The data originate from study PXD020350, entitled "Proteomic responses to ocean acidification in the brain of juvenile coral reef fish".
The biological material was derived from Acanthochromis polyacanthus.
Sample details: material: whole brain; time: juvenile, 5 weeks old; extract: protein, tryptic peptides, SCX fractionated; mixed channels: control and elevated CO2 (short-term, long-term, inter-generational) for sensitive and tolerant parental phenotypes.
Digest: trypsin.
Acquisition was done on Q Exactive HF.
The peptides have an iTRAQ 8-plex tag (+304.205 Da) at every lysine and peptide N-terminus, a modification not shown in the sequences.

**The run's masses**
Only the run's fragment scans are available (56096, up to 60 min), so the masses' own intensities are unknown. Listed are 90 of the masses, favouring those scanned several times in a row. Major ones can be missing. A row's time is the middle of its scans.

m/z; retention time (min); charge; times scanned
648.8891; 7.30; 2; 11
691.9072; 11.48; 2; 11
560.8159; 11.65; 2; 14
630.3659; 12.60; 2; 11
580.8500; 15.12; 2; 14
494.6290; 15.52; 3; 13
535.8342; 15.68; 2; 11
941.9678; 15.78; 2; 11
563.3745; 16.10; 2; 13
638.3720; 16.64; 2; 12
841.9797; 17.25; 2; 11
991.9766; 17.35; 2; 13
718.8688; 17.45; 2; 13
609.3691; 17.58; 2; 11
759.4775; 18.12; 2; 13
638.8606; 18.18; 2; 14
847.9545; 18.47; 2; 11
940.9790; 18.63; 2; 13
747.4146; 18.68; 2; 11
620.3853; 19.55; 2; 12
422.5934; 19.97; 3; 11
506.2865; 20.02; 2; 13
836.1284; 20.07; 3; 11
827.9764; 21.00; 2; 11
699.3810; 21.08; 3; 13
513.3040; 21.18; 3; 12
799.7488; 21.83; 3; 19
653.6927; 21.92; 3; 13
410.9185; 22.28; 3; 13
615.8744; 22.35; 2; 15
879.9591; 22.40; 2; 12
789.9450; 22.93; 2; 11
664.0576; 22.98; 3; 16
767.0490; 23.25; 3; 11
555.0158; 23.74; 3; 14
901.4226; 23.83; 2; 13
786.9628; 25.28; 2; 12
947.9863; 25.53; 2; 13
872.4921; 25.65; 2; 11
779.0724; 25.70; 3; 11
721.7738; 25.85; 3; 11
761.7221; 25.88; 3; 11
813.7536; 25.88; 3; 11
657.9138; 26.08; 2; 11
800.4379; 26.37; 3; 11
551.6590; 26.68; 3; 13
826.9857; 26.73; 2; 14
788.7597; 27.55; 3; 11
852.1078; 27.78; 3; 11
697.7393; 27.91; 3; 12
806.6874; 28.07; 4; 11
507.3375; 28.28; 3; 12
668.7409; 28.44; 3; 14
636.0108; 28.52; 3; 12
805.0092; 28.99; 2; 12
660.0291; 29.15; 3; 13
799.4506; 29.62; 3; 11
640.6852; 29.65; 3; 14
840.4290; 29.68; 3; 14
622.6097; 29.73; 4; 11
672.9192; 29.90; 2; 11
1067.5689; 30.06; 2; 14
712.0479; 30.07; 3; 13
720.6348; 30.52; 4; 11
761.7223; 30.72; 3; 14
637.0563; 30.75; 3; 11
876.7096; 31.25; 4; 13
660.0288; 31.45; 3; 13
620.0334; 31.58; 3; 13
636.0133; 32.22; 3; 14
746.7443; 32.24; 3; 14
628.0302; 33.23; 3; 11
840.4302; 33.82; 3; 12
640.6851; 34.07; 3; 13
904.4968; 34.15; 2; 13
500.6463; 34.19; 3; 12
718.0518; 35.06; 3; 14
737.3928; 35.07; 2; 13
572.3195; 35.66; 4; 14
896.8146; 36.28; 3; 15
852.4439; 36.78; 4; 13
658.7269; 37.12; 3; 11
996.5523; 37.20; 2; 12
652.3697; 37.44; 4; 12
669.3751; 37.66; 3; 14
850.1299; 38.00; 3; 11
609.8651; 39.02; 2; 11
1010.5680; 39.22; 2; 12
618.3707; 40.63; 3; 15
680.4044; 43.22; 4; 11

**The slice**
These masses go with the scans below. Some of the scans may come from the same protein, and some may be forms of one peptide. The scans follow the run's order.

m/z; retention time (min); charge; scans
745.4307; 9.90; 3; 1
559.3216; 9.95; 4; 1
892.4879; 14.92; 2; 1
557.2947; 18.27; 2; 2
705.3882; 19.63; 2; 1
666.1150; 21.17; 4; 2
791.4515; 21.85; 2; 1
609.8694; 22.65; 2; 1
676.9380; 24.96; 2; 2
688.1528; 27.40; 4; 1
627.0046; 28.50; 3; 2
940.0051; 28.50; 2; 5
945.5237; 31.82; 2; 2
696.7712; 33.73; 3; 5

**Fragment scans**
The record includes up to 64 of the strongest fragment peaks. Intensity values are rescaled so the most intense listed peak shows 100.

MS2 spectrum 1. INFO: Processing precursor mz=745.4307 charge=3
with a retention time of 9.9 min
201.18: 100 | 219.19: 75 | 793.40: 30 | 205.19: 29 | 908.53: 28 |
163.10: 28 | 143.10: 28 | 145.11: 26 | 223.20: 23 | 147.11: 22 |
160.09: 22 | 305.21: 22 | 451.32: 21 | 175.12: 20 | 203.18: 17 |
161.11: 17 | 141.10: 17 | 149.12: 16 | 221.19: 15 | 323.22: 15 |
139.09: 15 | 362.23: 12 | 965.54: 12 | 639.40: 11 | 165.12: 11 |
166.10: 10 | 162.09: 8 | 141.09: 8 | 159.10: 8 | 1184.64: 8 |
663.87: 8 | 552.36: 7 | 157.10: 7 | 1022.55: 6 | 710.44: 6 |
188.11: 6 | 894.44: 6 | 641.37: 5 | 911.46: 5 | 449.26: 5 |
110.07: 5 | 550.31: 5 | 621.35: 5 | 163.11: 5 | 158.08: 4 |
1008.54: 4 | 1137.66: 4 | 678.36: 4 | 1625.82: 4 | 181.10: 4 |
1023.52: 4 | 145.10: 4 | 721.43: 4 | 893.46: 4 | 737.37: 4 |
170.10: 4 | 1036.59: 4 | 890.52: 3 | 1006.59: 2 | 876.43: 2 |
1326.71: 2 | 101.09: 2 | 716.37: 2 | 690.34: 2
Interpreted peaks: 451.32 -> y1 +K, 552.36 -> y2 +T, 639.40 -> y3 +S, 710.44 -> y4 +A, 908.53 -> y6 +PT, 721.43 -> y8++ +TK, 362.23 -> b1 +G, 449.26 -> b2 +S, 550.31 -> b3 +T, 621.35 -> b4 +A, 678.36 -> b5 +G, 793.40 -> b6 +D, 894.44 -> b7 +T, 663.87 -> b8++ +K, 890.52 -> y6-H2O, 876.43 -> b7-H2O, 305.21 -> whole tag
Hits:
* GSTAGDTKPTASTK [very strong]
Source protein: Dynactin 2 (p50) (A0A3Q1GNE2)

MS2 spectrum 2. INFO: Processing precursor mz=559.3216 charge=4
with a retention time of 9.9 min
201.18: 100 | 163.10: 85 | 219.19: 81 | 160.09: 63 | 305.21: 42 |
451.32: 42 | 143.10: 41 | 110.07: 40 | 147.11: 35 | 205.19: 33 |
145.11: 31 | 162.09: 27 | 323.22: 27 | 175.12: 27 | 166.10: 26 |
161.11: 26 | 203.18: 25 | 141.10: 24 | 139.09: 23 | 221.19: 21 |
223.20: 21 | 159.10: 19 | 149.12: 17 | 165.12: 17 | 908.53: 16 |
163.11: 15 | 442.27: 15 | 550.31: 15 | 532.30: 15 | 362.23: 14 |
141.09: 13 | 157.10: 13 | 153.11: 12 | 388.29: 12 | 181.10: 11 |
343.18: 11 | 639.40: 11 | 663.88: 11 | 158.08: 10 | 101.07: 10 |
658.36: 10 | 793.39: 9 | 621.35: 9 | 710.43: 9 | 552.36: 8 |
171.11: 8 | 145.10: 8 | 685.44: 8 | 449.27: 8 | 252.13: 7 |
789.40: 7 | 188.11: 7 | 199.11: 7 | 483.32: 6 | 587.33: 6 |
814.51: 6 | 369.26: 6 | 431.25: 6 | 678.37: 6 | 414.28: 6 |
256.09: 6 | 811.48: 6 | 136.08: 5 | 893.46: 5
The same neutral mass as scan 1, at another charge and at about the same time. Recurring here: scan 1's b5, b6, b8++, y1, y2, y3, y4 and y6.
Interpreted peaks: 451.32 -> y1 +K, 552.36 -> y2 +T, 639.40 -> y3 +S, 710.43 -> y4 +A, 811.48 -> y5 +T, 908.53 -> y6 +P, 362.23 -> b1 +G, 449.27 -> b2 +S, 550.31 -> b3 +T, 621.35 -> b4 +A, 678.37 -> b5 +G, 793.39 -> b6 +D, 663.88 -> b8++ +TK, 431.25 -> b2-H2O, 532.30 -> b3-H2O, 305.21 -> whole tag
Hits:
* GSTAGDTKPTASTK [strong]
Source protein: Dynactin 2 (p50) (A0A3Q1GNE2)

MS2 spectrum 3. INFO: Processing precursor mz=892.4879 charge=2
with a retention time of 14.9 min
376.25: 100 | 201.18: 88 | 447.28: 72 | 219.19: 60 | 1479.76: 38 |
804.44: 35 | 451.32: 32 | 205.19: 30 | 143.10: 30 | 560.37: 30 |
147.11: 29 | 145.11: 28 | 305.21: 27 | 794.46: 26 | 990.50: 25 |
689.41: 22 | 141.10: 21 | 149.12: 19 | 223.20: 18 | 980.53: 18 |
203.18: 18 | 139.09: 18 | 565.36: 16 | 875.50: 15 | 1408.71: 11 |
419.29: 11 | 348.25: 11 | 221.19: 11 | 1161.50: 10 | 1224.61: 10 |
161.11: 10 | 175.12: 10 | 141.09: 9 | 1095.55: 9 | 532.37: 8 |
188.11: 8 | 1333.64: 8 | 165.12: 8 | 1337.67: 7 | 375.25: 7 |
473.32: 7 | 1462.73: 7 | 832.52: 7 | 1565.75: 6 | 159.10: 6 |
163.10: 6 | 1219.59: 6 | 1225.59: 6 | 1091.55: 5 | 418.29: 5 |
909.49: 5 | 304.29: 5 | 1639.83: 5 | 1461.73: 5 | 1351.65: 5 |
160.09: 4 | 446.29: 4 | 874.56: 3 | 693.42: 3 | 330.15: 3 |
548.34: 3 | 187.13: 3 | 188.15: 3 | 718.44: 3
Interpreted peaks: 451.32 -> y1 +K, 565.36 -> y2 +N, 693.42 -> y3 +Q, 794.46 -> y4 +T, 909.49 -> y5 +D, 980.53 -> y6 +A, 1095.55 -> y7 +D, 1224.61 -> y8 +E, 1337.67 -> y9 +I, 1408.71 -> y10 +A, 376.25 -> b1 +A, 447.28 -> b2 +A, 560.37 -> b3 +I, 689.41 -> b4 +E, 804.44 -> b5 +D, 990.50 -> b7 +AD, 1091.55 -> b8 +T, 1219.59 -> b9 +Q, 1333.64 -> b10 +N, 348.25 -> a1, 419.29 -> a2, 532.37 -> a3, 305.21 -> whole tag
Hits:
* AAIEDADTQNK [very strong]
Source protein: Dynactin 2 (p50) (A0A3Q1GNE2)

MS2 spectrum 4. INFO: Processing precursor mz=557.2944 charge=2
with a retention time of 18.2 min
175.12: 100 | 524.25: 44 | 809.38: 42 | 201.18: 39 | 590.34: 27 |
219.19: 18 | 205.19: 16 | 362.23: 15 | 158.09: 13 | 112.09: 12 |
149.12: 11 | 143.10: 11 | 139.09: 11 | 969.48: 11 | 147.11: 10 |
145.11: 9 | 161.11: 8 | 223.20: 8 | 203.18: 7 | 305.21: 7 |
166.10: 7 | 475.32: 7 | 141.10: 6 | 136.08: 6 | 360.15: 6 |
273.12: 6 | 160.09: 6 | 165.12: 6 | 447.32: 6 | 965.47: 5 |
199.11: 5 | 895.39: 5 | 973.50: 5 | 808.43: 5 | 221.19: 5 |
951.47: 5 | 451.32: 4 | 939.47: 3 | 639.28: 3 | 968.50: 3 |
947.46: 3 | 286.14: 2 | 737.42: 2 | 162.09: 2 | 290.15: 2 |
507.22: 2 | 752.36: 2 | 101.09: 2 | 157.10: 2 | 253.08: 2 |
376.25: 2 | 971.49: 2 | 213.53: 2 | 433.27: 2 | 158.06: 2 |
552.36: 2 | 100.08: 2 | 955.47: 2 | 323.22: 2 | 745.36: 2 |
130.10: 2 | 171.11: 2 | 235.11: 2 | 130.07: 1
Interpreted peaks: 175.12 -> y1 +R, 290.15 -> y2 +D, 524.25 -> y4 +FS, 639.28 -> y5 +D, 752.36 -> y6 +L, 362.23 -> b1 +G, 475.32 -> b2 +L, 590.34 -> b3 +D, 737.42 -> b4 +F, 939.47 -> b6 +SD, 158.09 -> y1-NH3, 273.12 -> y2-NH3, 360.15 -> y3-NH3, 507.22 -> y4-NH3, 447.32 -> a2, 235.11 -> int FS, 112.09 -> R-NH3 immonium
Hits:
* GLDFSDR [very strong]
Source protein: Dynactin 2 (p50) (A0A3Q1GNE2)

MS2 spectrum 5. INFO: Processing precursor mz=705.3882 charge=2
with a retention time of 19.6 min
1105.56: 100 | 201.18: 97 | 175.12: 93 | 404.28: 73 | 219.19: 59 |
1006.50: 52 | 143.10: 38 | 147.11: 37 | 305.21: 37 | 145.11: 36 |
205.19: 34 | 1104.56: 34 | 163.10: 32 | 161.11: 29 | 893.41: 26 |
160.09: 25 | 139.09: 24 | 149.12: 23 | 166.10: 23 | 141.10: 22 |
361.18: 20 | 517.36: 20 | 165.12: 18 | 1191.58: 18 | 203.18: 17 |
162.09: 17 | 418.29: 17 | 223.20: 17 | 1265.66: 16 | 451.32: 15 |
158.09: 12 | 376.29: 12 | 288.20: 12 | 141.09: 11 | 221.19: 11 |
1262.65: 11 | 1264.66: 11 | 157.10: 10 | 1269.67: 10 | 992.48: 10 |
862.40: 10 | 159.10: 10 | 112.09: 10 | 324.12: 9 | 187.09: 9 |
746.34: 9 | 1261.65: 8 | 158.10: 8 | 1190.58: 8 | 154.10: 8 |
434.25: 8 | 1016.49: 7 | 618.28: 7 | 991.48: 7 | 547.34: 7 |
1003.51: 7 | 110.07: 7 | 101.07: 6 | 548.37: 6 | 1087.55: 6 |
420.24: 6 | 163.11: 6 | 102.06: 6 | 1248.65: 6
Interpreted peaks: 175.12 -> y1 +R, 361.18 -> y3 +GE, 618.28 -> y5 +QE, 746.34 -> y6 +Q, 893.41 -> y7 +F, 1006.50 -> y8 +I, 404.28 -> b1 +V, 517.36 -> b2 +I, 158.09 -> y1-NH3, 101.07 -> Q immonium, 102.06 -> E immonium, 112.09 -> R-NH3 immonium, 305.21 -> whole tag
Hits:
* VIFQQEGER [very strong]
Source protein: Myosin ID (A0A3Q1F960)

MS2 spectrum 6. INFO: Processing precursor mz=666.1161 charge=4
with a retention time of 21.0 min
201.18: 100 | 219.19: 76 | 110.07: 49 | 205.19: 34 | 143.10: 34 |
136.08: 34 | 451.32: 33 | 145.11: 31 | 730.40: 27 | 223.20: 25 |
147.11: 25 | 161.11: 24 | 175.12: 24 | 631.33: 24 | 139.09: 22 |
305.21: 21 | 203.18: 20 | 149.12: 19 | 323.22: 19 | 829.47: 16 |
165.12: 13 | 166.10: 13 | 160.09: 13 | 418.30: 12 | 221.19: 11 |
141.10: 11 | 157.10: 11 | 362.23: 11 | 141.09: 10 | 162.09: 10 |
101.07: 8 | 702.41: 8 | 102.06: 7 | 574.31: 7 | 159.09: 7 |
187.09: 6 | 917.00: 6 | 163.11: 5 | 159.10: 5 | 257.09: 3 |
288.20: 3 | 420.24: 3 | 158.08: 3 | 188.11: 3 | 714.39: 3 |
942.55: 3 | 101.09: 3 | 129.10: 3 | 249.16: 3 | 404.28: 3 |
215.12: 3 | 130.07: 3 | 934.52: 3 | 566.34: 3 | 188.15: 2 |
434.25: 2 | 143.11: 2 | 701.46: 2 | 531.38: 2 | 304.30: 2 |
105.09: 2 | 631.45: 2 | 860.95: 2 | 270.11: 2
Interpreted peaks: 451.32 -> y1 +K, 934.52 -> y5, 714.39 -> y9++, 917.00 -> y12++ +LYE, 362.23 -> b1 +G, 574.31 -> b3 +PD, 631.33 -> b4 +G, 730.40 -> b5 +V, 829.47 -> b6 +V, 942.55 -> b7 +L, 702.41 -> a5, 270.11 -> int PDG, 101.07 -> Q immonium, 102.06 -> E immonium, 110.07 -> H immonium, 136.08 -> Y immonium, 305.21 -> whole tag
Hits:
* GPDGVVLYELHSRPEQEK [very strong]
Source protein: Dynactin 2 (p50) (A0A3Q1GNE2)

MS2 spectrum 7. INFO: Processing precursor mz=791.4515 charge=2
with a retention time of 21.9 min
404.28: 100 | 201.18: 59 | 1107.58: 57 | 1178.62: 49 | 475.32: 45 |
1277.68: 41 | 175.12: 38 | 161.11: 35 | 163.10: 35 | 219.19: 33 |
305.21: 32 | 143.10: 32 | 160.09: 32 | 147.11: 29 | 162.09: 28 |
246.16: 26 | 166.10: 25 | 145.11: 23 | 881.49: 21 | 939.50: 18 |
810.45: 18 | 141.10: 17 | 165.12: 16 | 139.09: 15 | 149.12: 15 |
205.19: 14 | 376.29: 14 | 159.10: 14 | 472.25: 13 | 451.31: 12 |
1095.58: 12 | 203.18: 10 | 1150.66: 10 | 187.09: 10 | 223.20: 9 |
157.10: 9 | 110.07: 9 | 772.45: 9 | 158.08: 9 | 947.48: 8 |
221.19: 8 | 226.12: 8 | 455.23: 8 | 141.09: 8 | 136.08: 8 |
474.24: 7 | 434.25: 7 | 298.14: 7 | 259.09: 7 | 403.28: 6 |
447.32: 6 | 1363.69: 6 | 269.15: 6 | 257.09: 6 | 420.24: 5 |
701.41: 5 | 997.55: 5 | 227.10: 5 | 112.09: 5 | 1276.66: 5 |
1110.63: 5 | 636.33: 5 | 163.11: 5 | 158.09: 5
Interpreted peaks: 175.12 -> y1 +R, 246.16 -> y2 +A, 472.25 -> y4 +PE, 810.45 -> y7 +PQL, 881.49 -> y8 +A, 1107.58 -> y10 +PE, 1178.62 -> y11 +A, 404.28 -> b1 +V, 475.32 -> b2 +A, 701.41 -> b4 +PE, 772.45 -> b5 +A, 997.55 -> b7 +PQ, 1110.63 -> b8 +L, 158.09 -> y1-NH3, 455.23 -> y4-NH3, 376.29 -> a1, 447.32 -> a2, 298.14 -> int APE, 636.33 -> int PEAPQL, 112.09 -> R-NH3 immonium, 305.21 -> whole tag
Hits:
* VAPEAPQLPEAR [very strong]
Source protein: Homer scaffold protein 1 (A0A3Q1EKX4)

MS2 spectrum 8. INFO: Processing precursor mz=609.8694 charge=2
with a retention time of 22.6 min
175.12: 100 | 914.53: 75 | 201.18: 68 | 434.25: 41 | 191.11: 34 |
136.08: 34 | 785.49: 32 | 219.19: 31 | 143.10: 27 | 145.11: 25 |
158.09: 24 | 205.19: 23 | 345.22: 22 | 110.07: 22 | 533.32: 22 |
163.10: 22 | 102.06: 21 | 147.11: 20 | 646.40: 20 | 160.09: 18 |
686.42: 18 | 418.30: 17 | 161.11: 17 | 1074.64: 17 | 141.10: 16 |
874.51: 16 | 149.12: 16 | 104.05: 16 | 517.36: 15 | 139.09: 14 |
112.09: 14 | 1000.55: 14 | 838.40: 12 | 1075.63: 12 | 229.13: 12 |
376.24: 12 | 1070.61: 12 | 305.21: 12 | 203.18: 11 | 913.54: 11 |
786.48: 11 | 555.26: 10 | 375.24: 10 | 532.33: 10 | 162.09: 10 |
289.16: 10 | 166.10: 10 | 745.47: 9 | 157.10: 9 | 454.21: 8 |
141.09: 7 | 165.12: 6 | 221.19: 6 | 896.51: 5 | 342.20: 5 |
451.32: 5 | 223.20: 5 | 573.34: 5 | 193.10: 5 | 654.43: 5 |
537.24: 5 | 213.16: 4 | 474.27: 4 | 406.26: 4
Interpreted peaks: 175.12 -> y1 +R, 345.22 -> y3 +VA, 474.27 -> y4 +E, 573.34 -> y5 +V, 686.42 -> y6 +L, 785.49 -> y7 +V, 434.25 -> b1 +E, 533.32 -> b2 +V, 646.40 -> b3 +L, 745.47 -> b4 +V, 874.51 -> b5 +E, 158.09 -> y1-NH3, 229.13 -> y2-NH3, 406.26 -> a1, 102.06 -> E immonium, 112.09 -> R-NH3 immonium, 305.21 -> whole tag
Hits:
* EVLVEVAR [very strong]
Source protein: S-methyl-5'-thioadenosine phosphorylase (MTAP, A0A3Q1GK67)

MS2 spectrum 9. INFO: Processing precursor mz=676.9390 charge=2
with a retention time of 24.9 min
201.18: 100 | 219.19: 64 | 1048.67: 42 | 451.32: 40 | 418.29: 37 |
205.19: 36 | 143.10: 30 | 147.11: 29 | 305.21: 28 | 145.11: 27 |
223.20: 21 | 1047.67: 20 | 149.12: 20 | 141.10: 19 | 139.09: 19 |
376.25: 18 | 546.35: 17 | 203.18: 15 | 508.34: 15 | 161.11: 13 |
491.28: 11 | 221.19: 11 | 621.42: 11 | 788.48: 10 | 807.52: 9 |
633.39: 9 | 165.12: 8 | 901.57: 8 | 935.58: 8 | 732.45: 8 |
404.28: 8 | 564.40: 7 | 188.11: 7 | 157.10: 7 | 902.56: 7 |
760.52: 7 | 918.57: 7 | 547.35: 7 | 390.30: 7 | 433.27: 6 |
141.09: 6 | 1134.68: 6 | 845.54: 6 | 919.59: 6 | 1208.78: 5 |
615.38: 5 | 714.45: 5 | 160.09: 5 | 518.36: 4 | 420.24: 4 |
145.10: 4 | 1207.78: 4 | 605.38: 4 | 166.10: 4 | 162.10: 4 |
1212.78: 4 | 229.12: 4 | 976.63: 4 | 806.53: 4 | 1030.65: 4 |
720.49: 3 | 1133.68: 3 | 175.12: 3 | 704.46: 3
Interpreted peaks: 451.32 -> y1 +K, 508.34 -> y2 +G, 621.42 -> y3 +L, 720.49 -> y4 +V, 807.52 -> y5 +S, 935.58 -> y6 +Q, 418.29 -> b1 +L, 546.35 -> b2 +Q, 633.39 -> b3 +S, 732.45 -> b4 +V, 845.54 -> b5 +L, 902.56 -> b6 +G, 615.38 -> b3-H2O, 714.45 -> b4-H2O, 390.30 -> a1, 518.36 -> a2, 704.46 -> a4, 305.21 -> whole tag
Hits:
* LQSVLGK [very strong]
Source protein: Dynactin 2 (p50) (A0A3Q1GNE2)

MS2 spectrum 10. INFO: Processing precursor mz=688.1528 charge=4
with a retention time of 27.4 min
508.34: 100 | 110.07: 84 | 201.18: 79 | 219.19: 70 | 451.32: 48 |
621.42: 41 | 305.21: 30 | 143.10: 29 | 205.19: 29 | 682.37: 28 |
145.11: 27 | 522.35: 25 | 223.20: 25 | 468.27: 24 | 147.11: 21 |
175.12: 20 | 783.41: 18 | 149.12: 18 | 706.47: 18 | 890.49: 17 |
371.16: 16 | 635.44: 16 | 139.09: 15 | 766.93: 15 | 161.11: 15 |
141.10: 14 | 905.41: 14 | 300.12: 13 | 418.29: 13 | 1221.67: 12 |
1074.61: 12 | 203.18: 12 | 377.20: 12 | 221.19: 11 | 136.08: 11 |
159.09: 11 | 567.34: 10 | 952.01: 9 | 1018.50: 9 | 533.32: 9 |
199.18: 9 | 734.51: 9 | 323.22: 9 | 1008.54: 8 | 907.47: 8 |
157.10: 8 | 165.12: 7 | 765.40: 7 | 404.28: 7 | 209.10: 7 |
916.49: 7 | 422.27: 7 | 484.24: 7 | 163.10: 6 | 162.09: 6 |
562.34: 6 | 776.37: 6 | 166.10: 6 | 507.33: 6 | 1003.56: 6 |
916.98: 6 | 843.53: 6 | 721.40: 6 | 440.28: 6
Interpreted peaks: 451.32 -> y1 +K, 508.34 -> y2 +G, 621.42 -> y3 +L, 734.51 -> y4 +I, 468.27 -> b1 +Y, 567.34 -> b2 +V, 682.37 -> b3 +D, 783.41 -> b4 +T, 766.93 -> b8++, 916.49 -> b11++ +PSD, 952.01 -> b12++ +A, 1008.54 -> b13++ +L, 765.40 -> b4-H2O, 907.47 -> b11-H2O++, 440.28 -> a1, 300.12 -> int PSD, 371.16 -> int PSDA, 484.24 -> int PSDAL, 136.08 -> Y immonium, 305.21 -> whole tag
Hits:
* YVDTPYGKPSDALILGK [very strong]
Source protein: S-methyl-5'-thioadenosine phosphorylase (MTAP, A0A3Q1GK67)

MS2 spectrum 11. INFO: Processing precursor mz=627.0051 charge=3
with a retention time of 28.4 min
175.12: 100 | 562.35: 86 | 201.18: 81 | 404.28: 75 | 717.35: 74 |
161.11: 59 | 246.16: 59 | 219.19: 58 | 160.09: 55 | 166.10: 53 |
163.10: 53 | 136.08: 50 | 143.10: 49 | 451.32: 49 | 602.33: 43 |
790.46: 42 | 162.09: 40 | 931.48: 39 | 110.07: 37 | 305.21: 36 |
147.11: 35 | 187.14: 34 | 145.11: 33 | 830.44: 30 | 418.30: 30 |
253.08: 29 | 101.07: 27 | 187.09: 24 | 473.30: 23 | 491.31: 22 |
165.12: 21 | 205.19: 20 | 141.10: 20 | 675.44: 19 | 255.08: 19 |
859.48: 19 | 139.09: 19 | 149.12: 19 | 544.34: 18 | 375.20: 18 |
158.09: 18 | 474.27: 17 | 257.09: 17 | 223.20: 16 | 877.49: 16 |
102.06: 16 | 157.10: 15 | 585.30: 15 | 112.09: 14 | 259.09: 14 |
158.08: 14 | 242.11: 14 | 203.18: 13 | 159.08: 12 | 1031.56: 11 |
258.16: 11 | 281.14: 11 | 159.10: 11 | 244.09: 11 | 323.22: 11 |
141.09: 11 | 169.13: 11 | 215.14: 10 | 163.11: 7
Interpreted peaks: 175.12 -> y1 +R, 246.16 -> y2 +A, 375.20 -> y3 +E, 474.27 -> y4 +V, 602.33 -> y5 +Q, 717.35 -> y6 +D, 830.44 -> y7 +L, 931.48 -> y8 +T, 404.28 -> b1 +V, 491.31 -> b2 +S, 562.35 -> b3 +A, 675.44 -> b4 +L, 790.46 -> b5 +D, 877.49 -> b6 +S, 158.09 -> y1-NH3, 585.30 -> y5-NH3, 473.30 -> b2-H2O, 544.34 -> b3-H2O, 859.48 -> b6-H2O, 1031.56 -> b8-H2O, 101.07 -> Q immonium, 102.06 -> E immonium, 112.09 -> R-NH3 immonium, 305.21 -> whole tag
Hits:
* VSALDSATLDQVEAR [very strong]
Source protein: Dynactin 2 (p50) (A0A3Q1GNE2)

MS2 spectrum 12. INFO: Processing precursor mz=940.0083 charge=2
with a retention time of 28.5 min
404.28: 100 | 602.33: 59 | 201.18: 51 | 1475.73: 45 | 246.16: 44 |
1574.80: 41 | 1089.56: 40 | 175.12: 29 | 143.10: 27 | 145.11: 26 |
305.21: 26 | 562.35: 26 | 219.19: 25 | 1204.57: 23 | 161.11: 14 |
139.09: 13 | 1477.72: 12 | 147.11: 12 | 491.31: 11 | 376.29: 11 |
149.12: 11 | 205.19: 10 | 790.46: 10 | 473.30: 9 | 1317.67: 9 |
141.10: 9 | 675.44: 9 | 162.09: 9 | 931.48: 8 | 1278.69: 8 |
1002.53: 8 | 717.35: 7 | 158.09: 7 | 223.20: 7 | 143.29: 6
The same neutral mass as scan 11, in a different charge state and at about the same time. The peaks in common include scan 11's b3, b4, b5, y1, y2, y5, y6 and y8.
Interpreted peaks: 175.12 -> y1 +R, 246.16 -> y2 +A, 602.33 -> y5 +QVE, 717.35 -> y6 +D, 931.48 -> y8 +TL, 1002.53 -> y9 +A, 1089.56 -> y10 +S, 1204.57 -> y11 +D, 1317.67 -> y12 +L, 1475.73 -> y14 +SA, 404.28 -> b1 +V, 491.31 -> b2 +S, 562.35 -> b3 +A, 675.44 -> b4 +L, 790.46 -> b5 +D, 158.09 -> y1-NH3, 473.30 -> b2-H2O, 376.29 -> a1, 305.21 -> whole tag
Hits:
* VSALDSATLDQVEAR [very strong]
Source protein: Dynactin 2 (p50) (A0A3Q1GNE2)

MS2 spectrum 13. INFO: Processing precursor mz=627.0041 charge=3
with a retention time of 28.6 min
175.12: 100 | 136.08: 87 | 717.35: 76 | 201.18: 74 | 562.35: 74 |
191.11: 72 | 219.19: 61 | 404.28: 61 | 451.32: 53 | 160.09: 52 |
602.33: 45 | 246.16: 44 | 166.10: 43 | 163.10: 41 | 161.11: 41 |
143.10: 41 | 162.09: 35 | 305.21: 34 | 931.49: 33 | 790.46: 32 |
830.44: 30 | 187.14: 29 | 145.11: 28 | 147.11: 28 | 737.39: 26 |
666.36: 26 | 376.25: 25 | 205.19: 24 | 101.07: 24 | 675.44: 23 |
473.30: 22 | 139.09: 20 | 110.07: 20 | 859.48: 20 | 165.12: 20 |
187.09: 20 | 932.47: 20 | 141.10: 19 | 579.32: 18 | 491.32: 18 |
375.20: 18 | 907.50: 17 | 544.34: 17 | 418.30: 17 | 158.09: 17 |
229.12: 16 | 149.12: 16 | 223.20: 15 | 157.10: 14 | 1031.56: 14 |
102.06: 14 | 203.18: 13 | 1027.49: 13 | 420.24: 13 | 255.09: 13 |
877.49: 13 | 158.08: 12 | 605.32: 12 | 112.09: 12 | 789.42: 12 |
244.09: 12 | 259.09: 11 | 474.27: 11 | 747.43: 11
Same precursor as scan 11 and at about the same time. Shared peaks include scan 11's y1, y2, y3, y4, y5, y6, y7 and y8.
Interpreted peaks: 175.12 -> y1 +R, 246.16 -> y2 +A, 375.20 -> y3 +E, 474.27 -> y4 +V, 602.33 -> y5 +Q, 717.35 -> y6 +D, 830.44 -> y7 +L, 931.49 -> y8 +T, 404.28 -> b1 +V, 491.32 -> b2 +S, 562.35 -> b3 +A, 675.44 -> b4 +L, 790.46 -> b5 +D, 877.49 -> b6 +S, 158.09 -> y1-NH3, 473.30 -> b2-H2O, 544.34 -> b3-H2O, 859.48 -> b6-H2O, 1031.56 -> b8-H2O, 101.07 -> Q immonium, 102.06 -> E immonium, 112.09 -> R-NH3 immonium
Hits:
* VSALDSATLDQVEAR [very strong]
Source protein: Dynactin 2 (p50) (A0A3Q1GNE2)

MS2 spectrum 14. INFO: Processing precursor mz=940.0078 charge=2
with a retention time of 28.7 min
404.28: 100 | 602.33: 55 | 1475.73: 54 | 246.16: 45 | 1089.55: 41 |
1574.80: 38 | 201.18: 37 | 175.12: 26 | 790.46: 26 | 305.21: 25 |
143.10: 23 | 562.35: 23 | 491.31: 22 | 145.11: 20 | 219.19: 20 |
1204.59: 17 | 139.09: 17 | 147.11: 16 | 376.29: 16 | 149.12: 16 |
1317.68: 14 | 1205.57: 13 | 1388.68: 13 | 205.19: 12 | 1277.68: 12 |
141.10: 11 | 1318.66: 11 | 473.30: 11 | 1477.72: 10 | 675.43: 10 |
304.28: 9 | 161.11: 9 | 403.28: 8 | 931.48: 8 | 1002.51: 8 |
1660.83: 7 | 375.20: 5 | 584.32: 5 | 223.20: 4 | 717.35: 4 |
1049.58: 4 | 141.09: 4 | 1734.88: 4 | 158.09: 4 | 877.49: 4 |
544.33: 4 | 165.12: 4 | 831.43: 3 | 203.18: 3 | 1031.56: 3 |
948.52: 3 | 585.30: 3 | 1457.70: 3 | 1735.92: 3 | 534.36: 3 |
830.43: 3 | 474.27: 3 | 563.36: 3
The same precursor as scan 12 and at about the same time. Shared peaks include that scan's y5, y6, y8, y9, y10, y11, y12 and y14.
Interpreted peaks: 175.12 -> y1 +R, 246.16 -> y2 +A, 375.20 -> y3 +E, 474.27 -> y4 +V, 602.33 -> y5 +Q, 717.35 -> y6 +D, 830.43 -> y7 +L, 931.48 -> y8 +T, 1002.51 -> y9 +A, 1089.55 -> y10 +S, 1204.59 -> y11 +D, 1317.68 -> y12 +L, 1388.68 -> y13 +A, 1475.73 -> y14 +S, 404.28 -> b1 +V, 491.31 -> b2 +S, 562.35 -> b3 +A, 675.43 -> b4 +L, 790.46 -> b5 +D, 877.49 -> b6 +S, 948.52 -> b7 +A, 1049.58 -> b8 +T, 1277.68 -> b10 +LD, 158.09 -> y1-NH3, 584.32 -> y5-H2O, 585.30 -> y5-NH3, 1457.70 -> y14-H2O, 473.30 -> b2-H2O, 544.33 -> b3-H2O, 1031.56 -> b8-H2O, 376.29 -> a1, 534.36 -> a3, 305.21 -> whole tag
Hits:
* VSALDSATLDQVEAR [very strong]
Source protein: Dynactin 2 (p50) (A0A3Q1GNE2)

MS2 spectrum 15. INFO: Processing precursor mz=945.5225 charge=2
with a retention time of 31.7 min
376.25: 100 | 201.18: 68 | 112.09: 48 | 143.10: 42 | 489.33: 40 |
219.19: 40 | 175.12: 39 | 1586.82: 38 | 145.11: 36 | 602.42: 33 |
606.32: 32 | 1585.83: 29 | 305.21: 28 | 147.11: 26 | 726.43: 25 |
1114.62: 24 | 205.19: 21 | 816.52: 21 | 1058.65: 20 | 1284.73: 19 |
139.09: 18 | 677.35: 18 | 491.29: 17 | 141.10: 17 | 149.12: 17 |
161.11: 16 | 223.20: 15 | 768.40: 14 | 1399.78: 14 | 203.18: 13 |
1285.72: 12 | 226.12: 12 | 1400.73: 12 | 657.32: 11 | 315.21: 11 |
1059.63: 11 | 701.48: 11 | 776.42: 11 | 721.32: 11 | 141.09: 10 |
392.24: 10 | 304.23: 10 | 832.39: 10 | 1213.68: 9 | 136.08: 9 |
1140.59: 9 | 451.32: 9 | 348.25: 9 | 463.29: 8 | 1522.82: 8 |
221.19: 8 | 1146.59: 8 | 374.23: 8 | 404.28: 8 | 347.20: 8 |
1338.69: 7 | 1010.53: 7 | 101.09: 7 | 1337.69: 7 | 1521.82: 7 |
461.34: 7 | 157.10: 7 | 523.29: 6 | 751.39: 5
Interpreted peaks: 175.12 -> y1 +R, 726.43 -> y6, 1114.62 -> y10, 1213.68 -> y11 +V, 1284.73 -> y12 +A, 1399.78 -> y13 +D, 491.29 -> b1 +W, 606.32 -> b2 +D, 677.35 -> b3 +A, 776.42 -> b4 +V, 463.29 -> a1, 112.09 -> R-NH3 immonium, 305.21 -> whole tag
Hits:
* WDAVSTSIPQVVQR [strong]
Source protein: Dynactin 2 (p50) (A0A3Q1GNE2)

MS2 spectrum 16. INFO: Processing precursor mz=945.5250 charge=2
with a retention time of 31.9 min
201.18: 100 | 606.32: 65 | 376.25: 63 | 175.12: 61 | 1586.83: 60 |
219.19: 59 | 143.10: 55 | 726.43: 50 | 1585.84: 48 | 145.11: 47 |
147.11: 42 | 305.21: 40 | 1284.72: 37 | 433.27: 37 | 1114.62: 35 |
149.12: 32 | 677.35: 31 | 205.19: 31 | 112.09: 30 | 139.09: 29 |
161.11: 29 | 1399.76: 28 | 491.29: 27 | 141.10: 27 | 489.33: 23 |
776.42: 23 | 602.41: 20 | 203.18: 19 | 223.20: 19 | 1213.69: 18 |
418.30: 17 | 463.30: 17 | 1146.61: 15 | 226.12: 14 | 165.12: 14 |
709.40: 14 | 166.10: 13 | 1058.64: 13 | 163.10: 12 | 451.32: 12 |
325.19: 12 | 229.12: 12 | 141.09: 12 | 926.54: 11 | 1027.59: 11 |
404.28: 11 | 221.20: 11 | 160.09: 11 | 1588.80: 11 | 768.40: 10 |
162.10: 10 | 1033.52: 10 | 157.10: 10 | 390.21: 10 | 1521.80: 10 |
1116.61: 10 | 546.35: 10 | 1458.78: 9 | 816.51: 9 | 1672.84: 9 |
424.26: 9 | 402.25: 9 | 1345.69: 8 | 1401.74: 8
The same precursor as scan 15 and at about the same time. Shared peaks include scan 15's b3, b4, y1, y6, y10, y11, y12 and y13.
Interpreted peaks: 175.12 -> y1 +R, 402.25 -> y3 +VQ, 726.43 -> y6 +PQV, 926.54 -> y8 +SI, 1027.59 -> y9 +T, 1114.62 -> y10 +S, 1213.69 -> y11 +V, 1284.72 -> y12 +A, 1399.76 -> y13 +D, 491.29 -> b1 +W, 606.32 -> b2 +D, 677.35 -> b3 +A, 776.42 -> b4 +V, 709.40 -> y6-NH3, 1033.52 -> b7-H2O, 1146.61 -> b8-H2O, 463.30 -> a1, 325.19 -> int PQV, 424.26 -> int PQVV, 112.09 -> R-NH3 immonium
Hits:
* WDAVSTSIPQVVQR [very strong]
Source protein: Dynactin 2 (p50) (A0A3Q1GNE2)

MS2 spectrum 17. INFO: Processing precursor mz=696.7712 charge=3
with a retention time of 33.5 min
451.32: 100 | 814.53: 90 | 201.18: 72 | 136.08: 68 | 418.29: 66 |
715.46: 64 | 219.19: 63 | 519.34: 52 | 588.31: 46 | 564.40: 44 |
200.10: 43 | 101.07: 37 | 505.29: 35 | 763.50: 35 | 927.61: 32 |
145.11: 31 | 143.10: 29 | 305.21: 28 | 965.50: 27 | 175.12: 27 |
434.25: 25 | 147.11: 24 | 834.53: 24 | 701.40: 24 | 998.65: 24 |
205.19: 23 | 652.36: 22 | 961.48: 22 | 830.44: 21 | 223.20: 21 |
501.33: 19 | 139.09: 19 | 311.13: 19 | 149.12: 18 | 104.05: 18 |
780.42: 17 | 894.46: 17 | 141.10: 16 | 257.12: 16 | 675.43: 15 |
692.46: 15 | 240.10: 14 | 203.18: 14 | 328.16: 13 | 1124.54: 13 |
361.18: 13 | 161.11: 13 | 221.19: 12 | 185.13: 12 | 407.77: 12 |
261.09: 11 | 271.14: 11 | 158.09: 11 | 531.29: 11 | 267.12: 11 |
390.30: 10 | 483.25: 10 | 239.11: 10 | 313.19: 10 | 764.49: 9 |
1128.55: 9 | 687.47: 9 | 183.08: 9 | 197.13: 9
Interpreted peaks: 451.32 -> y1 +K, 564.40 -> y2 +L, 692.46 -> y3 +Q, 763.50 -> y4 +A, 834.53 -> y5 +A, 418.29 -> b1 +L, 519.34 -> b2 +T, 715.46 -> b4 +PV, 814.53 -> b5 +V, 927.61 -> b6 +L, 998.65 -> b7 +A, 675.43 -> y3-NH3, 501.33 -> b2-H2O, 390.30 -> a1, 687.47 -> a4, 271.14 -> int QAA, 313.19 -> int LAQ, 328.16 -> int AQQ, 101.07 -> Q immonium, 305.21 -> whole tag
Hits:
* LTPVVLAQQAAQLK [very strong]
Source protein: Dynactin 2 (p50) (A0A3Q1GNE2)

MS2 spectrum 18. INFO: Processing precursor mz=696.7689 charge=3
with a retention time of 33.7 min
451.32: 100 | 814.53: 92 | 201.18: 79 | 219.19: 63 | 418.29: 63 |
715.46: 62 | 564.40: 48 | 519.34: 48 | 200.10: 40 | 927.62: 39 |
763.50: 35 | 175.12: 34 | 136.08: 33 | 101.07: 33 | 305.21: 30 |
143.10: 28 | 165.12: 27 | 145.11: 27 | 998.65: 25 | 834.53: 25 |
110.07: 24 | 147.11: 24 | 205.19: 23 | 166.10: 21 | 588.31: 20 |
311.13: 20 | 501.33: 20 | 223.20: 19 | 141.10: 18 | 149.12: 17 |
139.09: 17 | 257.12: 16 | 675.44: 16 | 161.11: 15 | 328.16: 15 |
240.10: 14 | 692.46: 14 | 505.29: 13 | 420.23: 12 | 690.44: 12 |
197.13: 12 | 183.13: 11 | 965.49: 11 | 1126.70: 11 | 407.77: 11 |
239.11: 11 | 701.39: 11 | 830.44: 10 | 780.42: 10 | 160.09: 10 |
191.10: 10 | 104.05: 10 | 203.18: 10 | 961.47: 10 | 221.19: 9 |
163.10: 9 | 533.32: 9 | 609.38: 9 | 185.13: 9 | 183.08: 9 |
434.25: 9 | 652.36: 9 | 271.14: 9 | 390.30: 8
The same precursor as scan 17 and at about the same time. The peaks in common include that scan's b5, b6, b7, y1, y2, y3, y4 and y5.
Interpreted peaks: 451.32 -> y1 +K, 564.40 -> y2 +L, 692.46 -> y3 +Q, 763.50 -> y4 +A, 834.53 -> y5 +A, 418.29 -> b1 +L, 519.34 -> b2 +T, 715.46 -> b4 +PV, 814.53 -> b5 +V, 927.62 -> b6 +L, 998.65 -> b7 +A, 1126.70 -> b8 +Q, 675.44 -> y3-NH3, 501.33 -> b2-H2O, 390.30 -> a1, 271.14 -> int QAA, 328.16 -> int AQQ, 101.07 -> Q immonium, 305.21 -> whole tag
Hits:
* LTPVVLAQQAAQLK [very strong]
Source protein: Dynactin 2 (p50) (A0A3Q1GNE2)

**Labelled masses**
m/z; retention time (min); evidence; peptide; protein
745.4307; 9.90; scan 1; GSTAGDTKPTASTK; Dynactin 2 (p50) (A0A3Q1GNE2)
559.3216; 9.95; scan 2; GSTAGDTKPTASTK; Dynactin 2 (p50) (A0A3Q1GNE2)
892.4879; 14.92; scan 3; AAIEDADTQNK; Dynactin 2 (p50) (A0A3Q1GNE2)
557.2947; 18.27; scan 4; GLDFSDR; Dynactin 2 (p50) (A0A3Q1GNE2)
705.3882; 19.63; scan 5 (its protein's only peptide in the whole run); VIFQQEGER; Myosin ID (A0A3Q1F960) (rests on one peptide)
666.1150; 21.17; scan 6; GPDGVVLYELHSRPEQEK; Dynactin 2 (p50) (A0A3Q1GNE2)
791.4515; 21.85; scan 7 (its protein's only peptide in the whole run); VAPEAPQLPEAR; Homer scaffold protein 1 (A0A3Q1EKX4) (rests on one peptide)
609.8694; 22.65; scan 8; EVLVEVAR; MTAP
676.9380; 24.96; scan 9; LQSVLGK; Dynactin 2 (p50) (A0A3Q1GNE2)
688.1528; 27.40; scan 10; YVDTPYGKPSDALILGK; MTAP
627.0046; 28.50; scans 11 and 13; VSALDSATLDQVEAR; Dynactin 2 (p50) (A0A3Q1GNE2)
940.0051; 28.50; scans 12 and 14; VSALDSATLDQVEAR; Dynactin 2 (p50) (A0A3Q1GNE2)
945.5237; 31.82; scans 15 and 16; WDAVSTSIPQVVQR; Dynactin 2 (p50) (A0A3Q1GNE2)
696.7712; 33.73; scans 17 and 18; LTPVVLAQQAAQLK; Dynactin 2 (p50) (A0A3Q1GNE2)

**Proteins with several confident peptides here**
- Scans 1, 2, 3, 4, 6, 9, 11, 12, 13, 14, 15, 16, 17 and 18: 8 peptides of Dynactin 2 (p50) (A0A3Q1GNE2). These scans cover residues 66-72, 133-146, 189-220, 271-292, 301-311 and 322-335 of its 404 residues.
- Scans 8 and 10: 2 peptides of S-methyl-5'-thioadenosine phosphorylase (MTAP, A0A3Q1GK67). These scans cover residues 57-73 and 174-181 of its 307 residues.